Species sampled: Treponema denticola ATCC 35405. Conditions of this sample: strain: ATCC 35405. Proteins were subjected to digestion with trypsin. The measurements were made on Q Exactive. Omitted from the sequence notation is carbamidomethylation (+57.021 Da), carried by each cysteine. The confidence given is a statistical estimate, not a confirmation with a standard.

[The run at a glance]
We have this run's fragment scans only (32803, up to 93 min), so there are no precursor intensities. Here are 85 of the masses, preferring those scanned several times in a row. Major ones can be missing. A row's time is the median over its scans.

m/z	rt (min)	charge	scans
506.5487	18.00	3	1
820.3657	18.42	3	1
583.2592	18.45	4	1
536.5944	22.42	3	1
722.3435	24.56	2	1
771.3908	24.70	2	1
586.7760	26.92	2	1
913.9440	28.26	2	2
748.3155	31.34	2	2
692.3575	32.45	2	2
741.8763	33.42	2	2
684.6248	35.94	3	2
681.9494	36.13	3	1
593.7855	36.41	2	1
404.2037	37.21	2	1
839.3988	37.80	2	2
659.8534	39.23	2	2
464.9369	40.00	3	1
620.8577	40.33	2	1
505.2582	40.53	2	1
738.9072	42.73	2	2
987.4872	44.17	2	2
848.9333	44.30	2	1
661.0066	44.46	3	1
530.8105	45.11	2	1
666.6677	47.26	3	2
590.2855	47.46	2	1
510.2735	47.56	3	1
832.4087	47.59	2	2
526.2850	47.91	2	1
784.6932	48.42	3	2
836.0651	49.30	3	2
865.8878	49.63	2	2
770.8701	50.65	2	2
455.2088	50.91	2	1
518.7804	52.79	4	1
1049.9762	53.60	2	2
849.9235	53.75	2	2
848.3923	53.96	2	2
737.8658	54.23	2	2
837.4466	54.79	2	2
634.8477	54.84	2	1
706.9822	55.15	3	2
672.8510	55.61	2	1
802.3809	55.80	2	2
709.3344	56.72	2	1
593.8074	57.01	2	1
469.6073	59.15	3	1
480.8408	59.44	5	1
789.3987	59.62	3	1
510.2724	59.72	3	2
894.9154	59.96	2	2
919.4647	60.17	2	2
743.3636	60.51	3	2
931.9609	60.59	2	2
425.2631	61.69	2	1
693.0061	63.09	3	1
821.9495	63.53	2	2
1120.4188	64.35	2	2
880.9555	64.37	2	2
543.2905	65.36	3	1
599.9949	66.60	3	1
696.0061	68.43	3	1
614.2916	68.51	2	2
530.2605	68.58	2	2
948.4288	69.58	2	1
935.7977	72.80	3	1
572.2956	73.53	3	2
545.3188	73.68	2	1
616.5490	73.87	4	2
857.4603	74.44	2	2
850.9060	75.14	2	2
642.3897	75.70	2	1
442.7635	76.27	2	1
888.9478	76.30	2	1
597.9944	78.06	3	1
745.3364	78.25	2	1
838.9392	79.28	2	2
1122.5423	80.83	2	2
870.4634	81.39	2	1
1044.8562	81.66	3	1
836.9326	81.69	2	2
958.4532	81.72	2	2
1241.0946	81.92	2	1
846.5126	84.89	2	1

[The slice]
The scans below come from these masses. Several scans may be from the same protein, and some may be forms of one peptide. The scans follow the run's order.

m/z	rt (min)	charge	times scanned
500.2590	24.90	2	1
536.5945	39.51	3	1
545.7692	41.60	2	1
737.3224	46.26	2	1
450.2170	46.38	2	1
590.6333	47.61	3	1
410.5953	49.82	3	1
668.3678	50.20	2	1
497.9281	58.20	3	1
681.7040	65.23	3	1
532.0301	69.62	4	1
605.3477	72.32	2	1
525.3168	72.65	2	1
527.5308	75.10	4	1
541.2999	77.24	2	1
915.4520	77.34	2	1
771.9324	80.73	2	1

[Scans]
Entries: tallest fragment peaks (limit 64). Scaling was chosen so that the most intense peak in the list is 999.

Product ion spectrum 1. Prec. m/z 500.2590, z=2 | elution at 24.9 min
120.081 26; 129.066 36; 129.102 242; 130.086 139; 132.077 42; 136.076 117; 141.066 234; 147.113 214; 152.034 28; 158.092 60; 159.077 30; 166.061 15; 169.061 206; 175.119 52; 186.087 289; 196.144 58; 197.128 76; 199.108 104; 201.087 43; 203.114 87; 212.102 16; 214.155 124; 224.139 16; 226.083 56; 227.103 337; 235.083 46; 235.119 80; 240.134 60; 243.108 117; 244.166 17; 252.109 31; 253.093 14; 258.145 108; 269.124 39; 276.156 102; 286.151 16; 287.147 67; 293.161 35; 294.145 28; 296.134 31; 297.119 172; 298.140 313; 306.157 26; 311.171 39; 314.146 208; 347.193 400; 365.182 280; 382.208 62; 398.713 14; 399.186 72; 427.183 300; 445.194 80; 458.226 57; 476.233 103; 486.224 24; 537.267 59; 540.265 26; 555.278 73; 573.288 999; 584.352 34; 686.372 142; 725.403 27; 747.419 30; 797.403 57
Fragment annotation:
mz,ion
573.288,y5
347.193,y3
227.103,internal PE
298.140,internal PEA
427.183,internal PEAE
186.087,b2
129.102,y1-H2O
147.113,y1
314.146,b3
169.061,b2-NH3
297.119,b3-NH3
686.372,y6
130.086,y1-NH3
243.108,internal NQ
258.145,y2-H2O
199.108,internal PE-CO
476.233,y4
276.156,y2
555.278,y5-H2O
287.147,y5²⁺
158.092,a2
458.226,y4-H2O
797.403,y7-NH3
201.087,internal EA
296.134,b3-H2O
286.151,a3
398.713,y7-H2O²⁺
Proposed peptides:
  ANQIPEAEK [almost certain]

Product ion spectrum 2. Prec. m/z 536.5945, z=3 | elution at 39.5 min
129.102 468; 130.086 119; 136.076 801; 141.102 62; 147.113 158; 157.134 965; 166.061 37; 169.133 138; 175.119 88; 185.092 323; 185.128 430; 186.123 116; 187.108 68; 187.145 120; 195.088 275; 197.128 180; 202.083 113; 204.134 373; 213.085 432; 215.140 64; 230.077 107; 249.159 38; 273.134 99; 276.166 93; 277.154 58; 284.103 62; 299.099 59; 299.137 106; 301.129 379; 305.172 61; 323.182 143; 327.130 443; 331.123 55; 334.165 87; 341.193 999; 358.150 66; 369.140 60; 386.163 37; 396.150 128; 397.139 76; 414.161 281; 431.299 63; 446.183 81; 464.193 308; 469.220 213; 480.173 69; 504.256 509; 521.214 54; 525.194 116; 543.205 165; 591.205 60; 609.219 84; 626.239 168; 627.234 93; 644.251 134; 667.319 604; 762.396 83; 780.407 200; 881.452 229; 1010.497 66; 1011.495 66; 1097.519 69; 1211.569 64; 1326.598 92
Fragment annotation:
mz,ion
341.193,y3
157.134,a2
136.076,imm Y
667.319,y5
504.256,y4
129.102,y1-H2O
327.130,internal PDN
213.085,internal PD
185.128,b2
301.129,internal YH
204.134,y2
185.092,internal PD-CO
464.193,internal YYH
414.161,internal PDNS
195.088,internal HG
881.452,y7
780.407,y6
197.128,internal TL-H2O
543.205,internal PDNSE
147.113,y1
323.182,y3-H2O
644.251,internal PDNSET
187.145,internal TL-CO
130.086,y1-NH3
186.123,y2-H2O
202.083,internal NS
230.077,internal DN
273.134,internal YH-CO
1326.598,y11
334.165,y5²⁺
1097.519,y9
187.108,y2-NH3
1011.495,y8 13C
358.150,internal YHG
1010.497,y8
1211.569,y10
215.140,internal TL
277.154,internal LY
331.123,internal NSE
521.214,internal YYHG
249.159,internal LY-CO
Proposed peptides:
  LAPDNSETLYYHGK [almost certain]

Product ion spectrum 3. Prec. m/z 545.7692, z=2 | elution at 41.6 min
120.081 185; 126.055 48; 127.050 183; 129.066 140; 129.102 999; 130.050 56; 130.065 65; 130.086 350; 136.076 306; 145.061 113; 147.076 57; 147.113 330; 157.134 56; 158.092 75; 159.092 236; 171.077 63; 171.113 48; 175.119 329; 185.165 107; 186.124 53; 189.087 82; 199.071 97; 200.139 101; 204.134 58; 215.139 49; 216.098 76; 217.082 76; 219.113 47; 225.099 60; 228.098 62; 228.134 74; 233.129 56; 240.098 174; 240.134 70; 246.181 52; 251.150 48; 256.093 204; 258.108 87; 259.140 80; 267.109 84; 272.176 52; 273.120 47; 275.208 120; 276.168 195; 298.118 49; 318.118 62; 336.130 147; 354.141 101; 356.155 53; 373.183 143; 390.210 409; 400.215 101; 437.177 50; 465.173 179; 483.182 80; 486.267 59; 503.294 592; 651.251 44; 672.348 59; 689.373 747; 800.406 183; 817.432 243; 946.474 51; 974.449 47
Fragment annotation:
mz,ion
689.373,y5
503.294,y4
390.210,y3
175.119,y1
817.432,y6
159.092,imm W
256.093,b3-H2O
276.168,y2
800.406,y6-NH3
127.050,b2-H2O
240.098,internal EQ-H2O
373.183,y3-NH3
145.061,b2
200.139,internal LN-CO
400.215,y6-H2O²⁺
199.071,internal SE-H2O
258.108,internal EQ
189.087,internal SE-CO
259.140,y2-NH3
217.082,internal SE
216.098,internal NT
158.092,y1-NH3
228.134,internal LN
486.267,y4-NH3
672.348,y5-NH3
946.474,y7
Proposed peptides:
  GSEQWLNTR [almost certain]

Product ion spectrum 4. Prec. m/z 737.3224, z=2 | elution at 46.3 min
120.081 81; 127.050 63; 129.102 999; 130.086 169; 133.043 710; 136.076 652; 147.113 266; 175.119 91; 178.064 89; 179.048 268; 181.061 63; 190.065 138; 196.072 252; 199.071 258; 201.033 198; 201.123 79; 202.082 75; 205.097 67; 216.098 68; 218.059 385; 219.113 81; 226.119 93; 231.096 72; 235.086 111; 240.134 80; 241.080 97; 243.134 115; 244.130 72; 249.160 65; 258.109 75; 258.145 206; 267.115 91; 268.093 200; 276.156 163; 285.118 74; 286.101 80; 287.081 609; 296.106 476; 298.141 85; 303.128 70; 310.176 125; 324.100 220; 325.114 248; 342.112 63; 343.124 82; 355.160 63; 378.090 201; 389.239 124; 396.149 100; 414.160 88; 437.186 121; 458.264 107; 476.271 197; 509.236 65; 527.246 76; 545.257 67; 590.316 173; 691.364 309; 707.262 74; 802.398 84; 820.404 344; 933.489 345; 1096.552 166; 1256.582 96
Fragment annotation:
mz,ion
129.102,y1-H2O
133.043,imm C(cam)
136.076,imm Y
218.059,b2
933.489,y8
820.404,y7
691.364,y6
147.113,y1
258.145,y2-H2O
378.090,b3
476.271,y4
590.316,y5
130.086,y1-NH3
1096.552,y9
276.156,y2
190.065,a2
389.239,y3
437.186,internal CYL
458.264,y4-H2O
1256.582,y10
802.398,y7-H2O
285.118,internal TNS-H2O
303.128,internal TNS
Proposed peptides:
  GCCYLETNSLEK [almost certain]

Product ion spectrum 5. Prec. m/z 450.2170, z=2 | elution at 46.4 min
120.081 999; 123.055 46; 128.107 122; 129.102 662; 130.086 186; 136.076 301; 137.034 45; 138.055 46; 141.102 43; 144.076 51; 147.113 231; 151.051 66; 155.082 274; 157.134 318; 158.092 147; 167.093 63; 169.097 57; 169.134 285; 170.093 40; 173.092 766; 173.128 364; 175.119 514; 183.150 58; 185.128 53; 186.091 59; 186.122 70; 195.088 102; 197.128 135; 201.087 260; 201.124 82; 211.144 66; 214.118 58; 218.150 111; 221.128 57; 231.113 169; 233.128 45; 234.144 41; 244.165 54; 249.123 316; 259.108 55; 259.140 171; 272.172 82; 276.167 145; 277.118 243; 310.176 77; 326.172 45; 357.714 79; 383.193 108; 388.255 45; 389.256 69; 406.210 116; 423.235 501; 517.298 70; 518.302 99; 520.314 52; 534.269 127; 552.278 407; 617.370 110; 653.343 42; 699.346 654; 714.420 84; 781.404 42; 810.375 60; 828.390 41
Fragment annotation:
mz,ion
120.081,imm F
173.092,a2
699.346,y5
175.119,y1
423.235,y3
552.278,y4
249.123,internal FT
201.087,b2
277.118,internal EF
259.140,y2-NH3
231.113,internal FT-H2O
158.092,y1-NH3
276.167,y2
534.269,y4-H2O
406.210,y3-NH3
810.375,y6-H2O
221.128,internal FT-CO
259.108,internal EF-H2O
828.390,y6
Proposed peptides:
  AEFEFTR [almost certain]

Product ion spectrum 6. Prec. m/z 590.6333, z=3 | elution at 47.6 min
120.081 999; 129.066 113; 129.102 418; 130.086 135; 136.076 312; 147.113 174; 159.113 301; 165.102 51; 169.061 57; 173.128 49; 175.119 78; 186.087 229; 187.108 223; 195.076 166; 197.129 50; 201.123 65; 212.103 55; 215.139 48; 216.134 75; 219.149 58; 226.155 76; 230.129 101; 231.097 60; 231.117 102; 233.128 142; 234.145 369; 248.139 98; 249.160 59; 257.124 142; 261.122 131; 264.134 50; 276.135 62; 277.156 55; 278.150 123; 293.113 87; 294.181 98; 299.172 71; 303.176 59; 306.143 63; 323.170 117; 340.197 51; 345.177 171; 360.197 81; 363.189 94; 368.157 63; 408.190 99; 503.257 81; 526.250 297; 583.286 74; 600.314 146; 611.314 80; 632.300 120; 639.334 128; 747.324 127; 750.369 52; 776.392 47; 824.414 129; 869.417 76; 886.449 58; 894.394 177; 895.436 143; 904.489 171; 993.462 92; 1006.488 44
Fragment annotation:
mz,ion
120.081,imm F
129.102,y1-H2O
234.145,y2
136.076,imm Y
526.250,y4
186.087,internal GQ
147.113,y1
345.177,y3-H2O
195.076,b2-NH3
600.314,b5
257.124,internal QAG
233.128,internal PY-CO
130.086,y1-NH3
261.122,internal PY
824.414,y7
639.334,y5
323.170,b3-NH3
129.066,internal AG
408.190,internal PYF
248.139,internal FQ-CO
363.189,y3
293.113,internal YE
503.257,y9-H2O²⁺
226.155,internal PK
216.134,y2-H2O
583.286,b5-NH3
299.172,internal GQI
276.135,internal FQ
249.160,internal IY-CO
277.156,internal IY
212.103,b2
750.369,y6-NH3
340.197,b3
1006.488,y9-NH3
Proposed peptides:
  NPKPYFQAGQIYESK [almost certain]

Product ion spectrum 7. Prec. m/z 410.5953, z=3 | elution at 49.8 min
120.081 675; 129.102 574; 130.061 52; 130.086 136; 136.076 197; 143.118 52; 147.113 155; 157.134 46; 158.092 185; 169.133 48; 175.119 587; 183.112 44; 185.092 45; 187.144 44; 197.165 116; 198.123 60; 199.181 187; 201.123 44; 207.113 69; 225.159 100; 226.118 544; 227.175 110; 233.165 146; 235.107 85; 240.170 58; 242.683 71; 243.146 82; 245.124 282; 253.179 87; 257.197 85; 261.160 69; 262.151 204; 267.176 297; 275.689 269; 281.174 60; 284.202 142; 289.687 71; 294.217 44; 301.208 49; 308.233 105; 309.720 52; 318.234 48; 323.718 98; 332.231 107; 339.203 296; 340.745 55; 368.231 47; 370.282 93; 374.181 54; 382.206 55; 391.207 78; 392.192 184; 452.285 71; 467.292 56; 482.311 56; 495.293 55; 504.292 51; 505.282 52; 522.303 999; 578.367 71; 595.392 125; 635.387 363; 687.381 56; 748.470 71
Fragment annotation:
mz,ion
522.303,y4
120.081,imm F
175.119,y1
129.102,b2²⁺
226.118,internal PQ
635.387,y5
339.203,internal PQL
245.124,y2-NH3
262.151,y2
199.181,internal LL-CO
158.092,y1-NH3
392.192,y3-NH3
233.165,internal IF-CO
595.392,b5
227.175,internal LL
235.107,internal FS
257.197,b2
391.207,y3-H2O
452.285,internal PQLL
578.367,b5-NH3
289.687,b5-NH3²⁺
748.470,y6
261.160,internal IF
207.113,internal FS-CO
198.123,internal PQ-CO
240.170,b2-NH3
482.311,b4
505.282,y4-NH3
504.292,y4-H2O
Proposed peptides:
  KKPQLLIFSR [almost certain]

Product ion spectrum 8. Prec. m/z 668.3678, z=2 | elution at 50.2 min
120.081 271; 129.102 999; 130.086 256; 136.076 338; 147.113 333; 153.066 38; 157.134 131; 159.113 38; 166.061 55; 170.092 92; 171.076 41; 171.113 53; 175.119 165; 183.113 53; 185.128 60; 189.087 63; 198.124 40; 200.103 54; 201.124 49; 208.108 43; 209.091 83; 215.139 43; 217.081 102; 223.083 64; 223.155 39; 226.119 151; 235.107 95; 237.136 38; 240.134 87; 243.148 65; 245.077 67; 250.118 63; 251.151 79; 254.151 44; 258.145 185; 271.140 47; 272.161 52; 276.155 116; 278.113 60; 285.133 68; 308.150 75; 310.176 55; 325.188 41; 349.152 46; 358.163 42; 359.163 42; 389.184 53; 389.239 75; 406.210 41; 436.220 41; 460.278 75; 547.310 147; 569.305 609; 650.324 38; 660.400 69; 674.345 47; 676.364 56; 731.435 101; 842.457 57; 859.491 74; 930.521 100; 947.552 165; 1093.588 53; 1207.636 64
Fragment annotation:
mz,ion
129.102,y1-H2O
136.076,imm Y
147.113,y1
130.086,y1-NH3
258.145,y2-H2O
226.119,b2-NH3
547.310,y5
276.155,y2
731.435,y7
930.521,y9
389.239,y3
460.278,y4
859.491,y8
660.400,y6
243.148,b2
1207.636,y11
842.457,y8-NH3
1093.588,y10
389.184,b3-NH3
272.161,internal ALS
271.140,internal AQA
349.152,internal NYA
254.151,internal ALS-H2O
406.210,b3
Proposed peptides:
  KNYAQALSALEK [almost certain]

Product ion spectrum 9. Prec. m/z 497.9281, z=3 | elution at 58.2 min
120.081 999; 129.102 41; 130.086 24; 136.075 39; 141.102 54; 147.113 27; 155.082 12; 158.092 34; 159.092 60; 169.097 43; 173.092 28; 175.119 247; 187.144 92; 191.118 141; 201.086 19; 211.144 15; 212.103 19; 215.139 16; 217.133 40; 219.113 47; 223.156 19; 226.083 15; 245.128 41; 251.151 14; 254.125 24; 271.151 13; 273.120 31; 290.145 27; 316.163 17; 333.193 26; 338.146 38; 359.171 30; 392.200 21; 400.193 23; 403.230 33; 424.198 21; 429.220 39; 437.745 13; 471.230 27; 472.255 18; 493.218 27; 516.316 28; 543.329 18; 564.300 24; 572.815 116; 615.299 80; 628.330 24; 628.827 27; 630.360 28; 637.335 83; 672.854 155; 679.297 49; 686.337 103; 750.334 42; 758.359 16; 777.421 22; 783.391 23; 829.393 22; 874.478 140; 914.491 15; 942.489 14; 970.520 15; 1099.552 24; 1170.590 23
Fragment annotation:
mz,ion
120.081,imm F
175.119,y1
672.854,y11²⁺
191.118,a2
874.478,y7
572.815,y9²⁺
637.335,y10²⁺
219.113,b2
158.092,y1-NH3
403.230,y3
273.120,y2-NH3
359.171,internal PFN
173.092,internal AE-CO
516.316,y4
630.360,y5
471.230,internal AENR
290.145,y2
628.827,y10-NH3²⁺
628.330,y10-H2O²⁺
564.300,y9-NH3²⁺
400.193,internal ENR
777.421,y6
201.086,internal AE
472.255,internal PFNL
271.151,internal NR
437.745,y7²⁺
Proposed peptides:
  FAENRPFNLIDR [almost certain]
Probably co-isolated: FPAWGNM(ox)R, 2+, precursor 497.73. Ions: b2 245.128, b3 316.163, y4 493.218, y5 679.297, y6 750.334

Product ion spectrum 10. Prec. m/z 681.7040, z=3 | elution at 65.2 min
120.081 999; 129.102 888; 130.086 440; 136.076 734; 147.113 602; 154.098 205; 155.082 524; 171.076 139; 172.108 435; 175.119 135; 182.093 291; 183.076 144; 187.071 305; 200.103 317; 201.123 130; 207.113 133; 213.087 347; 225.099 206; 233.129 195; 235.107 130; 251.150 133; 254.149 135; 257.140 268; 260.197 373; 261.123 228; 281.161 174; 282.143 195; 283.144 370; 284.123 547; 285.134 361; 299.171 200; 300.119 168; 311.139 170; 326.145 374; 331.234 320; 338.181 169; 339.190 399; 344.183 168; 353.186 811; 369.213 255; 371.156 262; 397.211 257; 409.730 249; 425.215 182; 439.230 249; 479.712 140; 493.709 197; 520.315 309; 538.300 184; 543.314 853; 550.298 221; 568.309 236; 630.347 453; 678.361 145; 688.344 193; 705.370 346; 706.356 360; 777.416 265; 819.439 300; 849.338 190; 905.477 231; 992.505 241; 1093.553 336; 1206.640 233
Fragment annotation:
mz,ion
120.081,imm F
129.102,y1-H2O
543.314,y5
353.186,b7-H2O²⁺
147.113,y1
284.123,internal PDA
630.347,y6
130.086,y1-NH3
172.108,a2
326.145,internal TSH
260.197,y2
706.356,b7-NH3
213.087,internal PD
705.370,b7-H2O
1093.553,y11
331.234,y3
200.103,b2
187.071,internal DA
819.439,b8-NH3
182.093,b2-H2O
777.416,y7
371.156,internal SPDA
397.211,internal PDAI
409.730,b8-H2O²⁺
439.230,internal TSHI
992.505,y10
568.309,b6-H2O
1206.640,y12
905.477,y9
225.099,internal SH
299.171,b3
282.143,b3-NH3
425.215,internal VTSH
281.161,b3-H2O
338.181,internal SHI
300.119,internal SPD
183.076,b2-NH3
207.113,internal FS-CO
251.150,internal HI
235.107,internal FS
201.123,internal VT
Proposed peptides:
  QAVVTSHIITSGAFSPDAIK selected as M+1 [almost certain]

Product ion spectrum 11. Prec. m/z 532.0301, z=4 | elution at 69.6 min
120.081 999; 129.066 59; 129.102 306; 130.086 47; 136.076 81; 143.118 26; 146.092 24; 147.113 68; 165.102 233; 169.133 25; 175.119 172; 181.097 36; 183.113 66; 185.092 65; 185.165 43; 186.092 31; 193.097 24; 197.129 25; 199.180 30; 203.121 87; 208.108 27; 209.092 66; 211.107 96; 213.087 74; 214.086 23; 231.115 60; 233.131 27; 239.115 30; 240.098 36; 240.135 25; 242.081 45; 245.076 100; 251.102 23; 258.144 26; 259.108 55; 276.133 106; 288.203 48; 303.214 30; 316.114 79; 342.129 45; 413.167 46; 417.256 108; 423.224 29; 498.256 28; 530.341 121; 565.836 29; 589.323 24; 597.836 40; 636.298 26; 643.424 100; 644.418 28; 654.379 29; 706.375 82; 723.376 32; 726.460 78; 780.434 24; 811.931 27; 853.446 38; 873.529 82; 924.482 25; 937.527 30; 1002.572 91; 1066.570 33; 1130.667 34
Fragment annotation:
mz,ion
120.081,imm F
175.119,y1
530.341,y4
417.256,y3
276.133,b2
245.076,internal DE
643.424,y5
1002.572,y8-CH4SO
873.529,y7-CH4SO
316.114,internal DEA
726.460,y6-CH4SO
213.087,internal PD
185.092,internal PD-CO
259.108,b2-NH3
413.167,internal PDEA
342.129,internal PDE
597.836,y9²⁺
1130.667,y9-CH4SO
1066.570,y8
937.527,y7
303.214,y2
565.836,y9-CH4SO²⁺
654.379,y10²⁺
811.931,y13²⁺
258.144,internal KE
924.482,y15²⁺
240.135,internal KE-H2O
589.323,y9-NH3²⁺
Proposed peptides:
  FQQPDEALKEFM(ox)LLNKR selected as M+2 [almost certain]

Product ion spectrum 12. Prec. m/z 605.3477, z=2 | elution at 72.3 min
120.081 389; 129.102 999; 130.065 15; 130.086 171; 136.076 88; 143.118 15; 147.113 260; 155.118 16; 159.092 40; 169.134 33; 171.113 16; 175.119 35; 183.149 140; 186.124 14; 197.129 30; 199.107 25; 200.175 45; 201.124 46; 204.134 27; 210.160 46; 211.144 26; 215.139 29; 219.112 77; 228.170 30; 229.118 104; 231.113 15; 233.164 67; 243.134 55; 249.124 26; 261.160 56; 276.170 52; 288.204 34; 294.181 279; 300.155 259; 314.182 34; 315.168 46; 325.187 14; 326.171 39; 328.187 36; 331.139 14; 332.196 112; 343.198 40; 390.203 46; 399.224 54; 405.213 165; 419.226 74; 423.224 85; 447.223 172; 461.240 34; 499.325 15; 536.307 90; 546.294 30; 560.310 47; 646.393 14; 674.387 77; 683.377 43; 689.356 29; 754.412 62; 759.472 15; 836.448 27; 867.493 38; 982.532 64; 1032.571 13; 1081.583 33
Fragment annotation:
mz,ion
129.102,y1-H2O
120.081,imm F
294.181,y2
147.113,y1
300.155,internal DLA
447.223,internal DLAF
130.086,y1-NH3
405.213,y3-H2O
332.196,internal LAF
536.307,y4
423.224,y3
674.387,b6
982.532,y8
754.412,y6
399.224,internal VDLA
276.170,y2-H2O
210.160,b2-H2O
390.203,internal FIE
200.175,a2
683.377,y5
343.198,b3
326.171,b3-NH3
867.493,y7
328.187,internal VDL
461.240,internal AFIE
1081.583,y9
228.170,b2
211.144,b2-NH3
325.187,b3-H2O
646.393,a6
Proposed peptides:
  KVDLAFIEFK [almost certain]

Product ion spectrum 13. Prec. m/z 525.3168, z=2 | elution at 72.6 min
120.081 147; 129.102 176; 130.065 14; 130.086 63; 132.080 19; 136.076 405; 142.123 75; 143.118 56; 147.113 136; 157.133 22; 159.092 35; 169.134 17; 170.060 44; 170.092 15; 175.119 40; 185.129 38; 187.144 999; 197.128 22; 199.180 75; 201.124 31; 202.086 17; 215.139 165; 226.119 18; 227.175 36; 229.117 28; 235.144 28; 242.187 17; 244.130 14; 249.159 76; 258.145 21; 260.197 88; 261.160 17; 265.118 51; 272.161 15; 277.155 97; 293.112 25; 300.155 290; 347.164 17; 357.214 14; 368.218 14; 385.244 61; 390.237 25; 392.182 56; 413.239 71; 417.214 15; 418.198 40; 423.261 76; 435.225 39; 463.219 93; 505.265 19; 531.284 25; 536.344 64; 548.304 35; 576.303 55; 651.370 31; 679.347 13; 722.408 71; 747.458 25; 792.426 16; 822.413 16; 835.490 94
Fragment annotation:
mz,ion
187.144,a2
136.076,imm Y
300.155,internal IAD
129.102,y1-H2O
215.139,b2
147.113,y1
277.155,internal LY
835.490,y7
463.219,internal ADLY
260.197,y2
249.159,internal LY-CO
423.261,y3
199.180,internal II-CO
722.408,y6
413.239,internal IIAD
536.344,y4
130.086,y1-NH3
392.182,internal DLY
185.129,internal IA
227.175,internal II
201.124,internal DL-CO
651.370,y5
229.117,internal DL
390.237,internal LYL
197.128,b2-H2O
157.133,internal IA-CO
505.265,internal DLYL
242.187,y2-H2O
Proposed peptides:
  TIIADLYLK [almost certain]

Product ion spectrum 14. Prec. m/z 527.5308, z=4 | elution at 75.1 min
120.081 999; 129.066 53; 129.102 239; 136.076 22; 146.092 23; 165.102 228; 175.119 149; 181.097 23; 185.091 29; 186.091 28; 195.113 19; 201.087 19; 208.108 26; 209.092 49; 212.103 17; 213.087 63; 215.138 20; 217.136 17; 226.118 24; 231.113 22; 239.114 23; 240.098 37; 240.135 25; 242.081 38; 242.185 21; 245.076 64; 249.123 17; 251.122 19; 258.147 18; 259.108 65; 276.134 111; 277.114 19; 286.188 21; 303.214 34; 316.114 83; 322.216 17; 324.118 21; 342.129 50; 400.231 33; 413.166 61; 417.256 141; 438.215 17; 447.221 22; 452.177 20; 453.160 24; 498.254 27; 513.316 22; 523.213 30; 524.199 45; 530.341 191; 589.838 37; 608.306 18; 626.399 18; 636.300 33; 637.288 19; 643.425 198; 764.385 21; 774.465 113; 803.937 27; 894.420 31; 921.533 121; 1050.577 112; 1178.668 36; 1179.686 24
Fragment annotation:
mz,ion
120.081,imm F
643.425,y5
530.341,y4
175.119,y1
417.256,y3
921.533,y7
774.465,y6
1050.577,y8
276.134,b2
316.114,internal DEA
259.108,b2-NH3
245.076,internal DE
213.087,internal PD
413.166,internal PDEA
342.129,internal PDE
589.838,y9²⁺
1178.668,y9
303.214,y2
400.231,y3-NH3
185.091,internal PD-CO
803.937,y13²⁺
240.135,internal KE-H2O
226.118,internal QP
513.316,y4-NH3
286.188,y2-NH3
242.185,internal LK
324.118,internal PDE-H2O
201.087,internal EA
258.147,internal KE
626.399,y5-NH3
322.216,y5²⁺
Proposed peptides:
  FQQPDEALKEFMLLNKR [almost certain]

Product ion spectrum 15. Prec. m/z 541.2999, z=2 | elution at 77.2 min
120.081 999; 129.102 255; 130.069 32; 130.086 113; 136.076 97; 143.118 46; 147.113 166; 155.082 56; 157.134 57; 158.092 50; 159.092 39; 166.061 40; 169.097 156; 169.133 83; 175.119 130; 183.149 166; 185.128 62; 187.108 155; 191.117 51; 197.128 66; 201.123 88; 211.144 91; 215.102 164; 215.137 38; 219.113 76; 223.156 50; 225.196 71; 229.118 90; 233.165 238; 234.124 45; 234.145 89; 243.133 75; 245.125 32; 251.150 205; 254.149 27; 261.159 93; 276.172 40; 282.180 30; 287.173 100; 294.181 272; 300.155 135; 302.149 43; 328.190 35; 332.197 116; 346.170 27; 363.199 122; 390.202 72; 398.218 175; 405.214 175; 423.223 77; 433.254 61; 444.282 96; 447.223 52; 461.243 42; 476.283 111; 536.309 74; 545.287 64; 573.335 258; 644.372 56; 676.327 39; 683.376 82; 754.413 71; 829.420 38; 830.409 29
Against scan 12, the neutral mass is about 128.10 Da lighter. Shared peaks include that scan's y1, y2, y3, y4, y5 and y6. Shifted by that mass: scan 12's b3 to 215.102 (b2 here).
Fragment annotation:
mz,ion
120.081,imm F
294.181,y2
129.102,y1-H2O
405.214,y3-H2O
147.113,y1
215.102,b2
187.108,a2
300.155,internal DLA
332.197,internal LAF
130.086,y1-NH3
683.376,y5
423.223,y3
536.309,y4
390.202,internal FIE
754.413,y6
447.223,internal DLAF
461.243,internal AFIE
276.172,y2-H2O
328.190,b3
Proposed peptides:
  VDLAFIEFK [almost certain]

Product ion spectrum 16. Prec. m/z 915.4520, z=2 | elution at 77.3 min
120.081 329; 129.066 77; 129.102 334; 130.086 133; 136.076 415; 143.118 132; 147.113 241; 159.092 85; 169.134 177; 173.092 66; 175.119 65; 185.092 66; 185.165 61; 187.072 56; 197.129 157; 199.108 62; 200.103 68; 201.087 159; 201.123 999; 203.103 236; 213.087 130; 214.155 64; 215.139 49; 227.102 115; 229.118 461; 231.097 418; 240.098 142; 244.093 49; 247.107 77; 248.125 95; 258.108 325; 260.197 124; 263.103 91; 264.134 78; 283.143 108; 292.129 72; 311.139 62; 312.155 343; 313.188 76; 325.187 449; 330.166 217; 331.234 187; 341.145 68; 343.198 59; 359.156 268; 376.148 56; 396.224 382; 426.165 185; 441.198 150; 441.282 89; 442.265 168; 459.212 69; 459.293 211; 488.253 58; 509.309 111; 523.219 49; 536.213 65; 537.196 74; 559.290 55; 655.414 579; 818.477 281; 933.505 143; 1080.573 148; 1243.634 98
Fragment annotation:
mz,ion
201.123,a2
655.414,y6
229.118,b2
325.187,internal PVQ
231.097,internal TE
136.076,imm Y
396.224,internal PVQA
312.155,b3-H2O
129.102,y1-H2O
120.081,imm F
258.108,internal EQ
818.477,y7
359.156,internal TEQ
147.113,y1
203.103,internal TE-CO
330.166,b3
459.293,y4
331.234,y3
426.165,internal YFD
169.134,internal PV-CO
442.265,y4-NH3
197.129,internal PV
441.198,b4-H2O
1080.573,y9
933.505,y8
240.098,internal EQ-H2O
130.086,y1-NH3
213.087,internal TE-H2O
260.197,y2
509.309,internal PVQAL
283.143,internal YF-CO
1243.634,y10
263.103,internal FD
441.282,y4-H2O
264.134,internal QY-CO
313.188,internal QAL
292.129,internal QY
459.212,b4
341.145,internal TEQ-H2O
200.103,internal QA
311.139,internal YF
488.253,internal YPVQ
376.148,internal DYP
523.219,internal FDYP
215.139,internal IT
Proposed peptides:
  DITEQYFDYPVQALK [almost certain]

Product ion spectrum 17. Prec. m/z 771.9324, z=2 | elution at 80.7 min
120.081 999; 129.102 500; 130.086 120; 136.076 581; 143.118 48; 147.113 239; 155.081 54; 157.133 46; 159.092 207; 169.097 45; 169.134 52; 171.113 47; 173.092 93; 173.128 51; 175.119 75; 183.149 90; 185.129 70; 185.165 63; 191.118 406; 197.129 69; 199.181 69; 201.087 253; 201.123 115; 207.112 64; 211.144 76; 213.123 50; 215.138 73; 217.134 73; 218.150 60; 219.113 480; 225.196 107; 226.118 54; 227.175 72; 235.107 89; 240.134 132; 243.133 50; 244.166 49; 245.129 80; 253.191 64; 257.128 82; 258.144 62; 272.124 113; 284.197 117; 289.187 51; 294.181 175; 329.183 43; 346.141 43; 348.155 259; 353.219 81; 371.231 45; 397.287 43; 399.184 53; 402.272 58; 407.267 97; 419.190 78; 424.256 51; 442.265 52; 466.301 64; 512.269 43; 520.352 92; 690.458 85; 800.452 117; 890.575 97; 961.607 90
Fragment annotation:
mz,ion
120.081,imm F
136.076,imm Y
129.102,y1-H2O
219.113,b2
191.118,a2
348.155,b3
201.087,internal AE
147.113,y1
294.181,y2
240.134,internal SLG-H2O
130.086,y1-NH3
284.197,internal LGL
201.123,internal SL
272.124,internal AEA
407.267,y3
890.575,y8
173.092,internal AE-CO
520.352,y4
961.607,y9
235.107,internal AY
690.458,y6
419.190,b4
227.175,internal LL
199.181,internal LL-CO
207.112,internal AY-CO
258.144,internal SLG
402.272,y7²⁺
173.128,internal SL-CO
143.118,internal LG-CO
171.113,internal LG
371.231,internal SLGL
329.183,internal ASLG
Proposed peptides:
  FAEAYASLGLLLFK [almost certain]

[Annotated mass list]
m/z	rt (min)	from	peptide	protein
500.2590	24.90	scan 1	ANQIPEAEK	TPR domain protein (Q73NM7)
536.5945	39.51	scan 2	LAPDNSETLYYHGK	TPR domain protein (Q73NM7)
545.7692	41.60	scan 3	GSEQWLNTR	TPR domain protein (Q73NM7)
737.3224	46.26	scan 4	GCCYLETNSLEK	TPR domain protein (Q73NM7)
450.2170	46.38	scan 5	AEFEFTR	TPR domain protein (Q73NM7)
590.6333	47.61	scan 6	NPKPYFQAGQIYESK	TPR domain protein (Q73NM7)
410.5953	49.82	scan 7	KKPQLLIFSR	TPR domain protein (Q73NM7)
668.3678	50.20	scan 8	KNYAQALSALEK	TPR domain protein (Q73NM7)
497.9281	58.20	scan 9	FAENRPFNLIDR	TPR domain protein (Q73NM7)
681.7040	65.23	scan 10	QAVVTSHIITSGAFSPDAIK selected as M+1	TPR domain protein (Q73NM7)
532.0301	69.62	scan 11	FQQPDEALKEFM(ox)LLNKR selected as M+2	TPR domain protein (Q73NM7)
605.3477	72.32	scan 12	KVDLAFIEFK	TPR domain protein (Q73NM7)
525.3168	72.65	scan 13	TIIADLYLK	TPR domain protein (Q73NM7)
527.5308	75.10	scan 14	FQQPDEALKEFMLLNKR	TPR domain protein (Q73NM7)
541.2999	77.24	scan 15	VDLAFIEFK	TPR domain protein (Q73NM7)
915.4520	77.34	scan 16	DITEQYFDYPVQALK	TPR domain protein (Q73NM7)
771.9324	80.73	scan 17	FAEAYASLGLLLFK	TPR domain protein (Q73NM7)

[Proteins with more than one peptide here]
- Scans 1, 2, 3, 4, 5, 6, 7, 8, 9, 10, 11, 12, 13, 14, 15, 16 and 17: 16 peptides of TPR domain protein (TDE_1125, Q73NM7). These scans cover residues 78-87, 106-131, 135-149, 169-191, 199-212, 218-229, 245-263, 346-360, 374-392 and 412-443 of its 457 residues.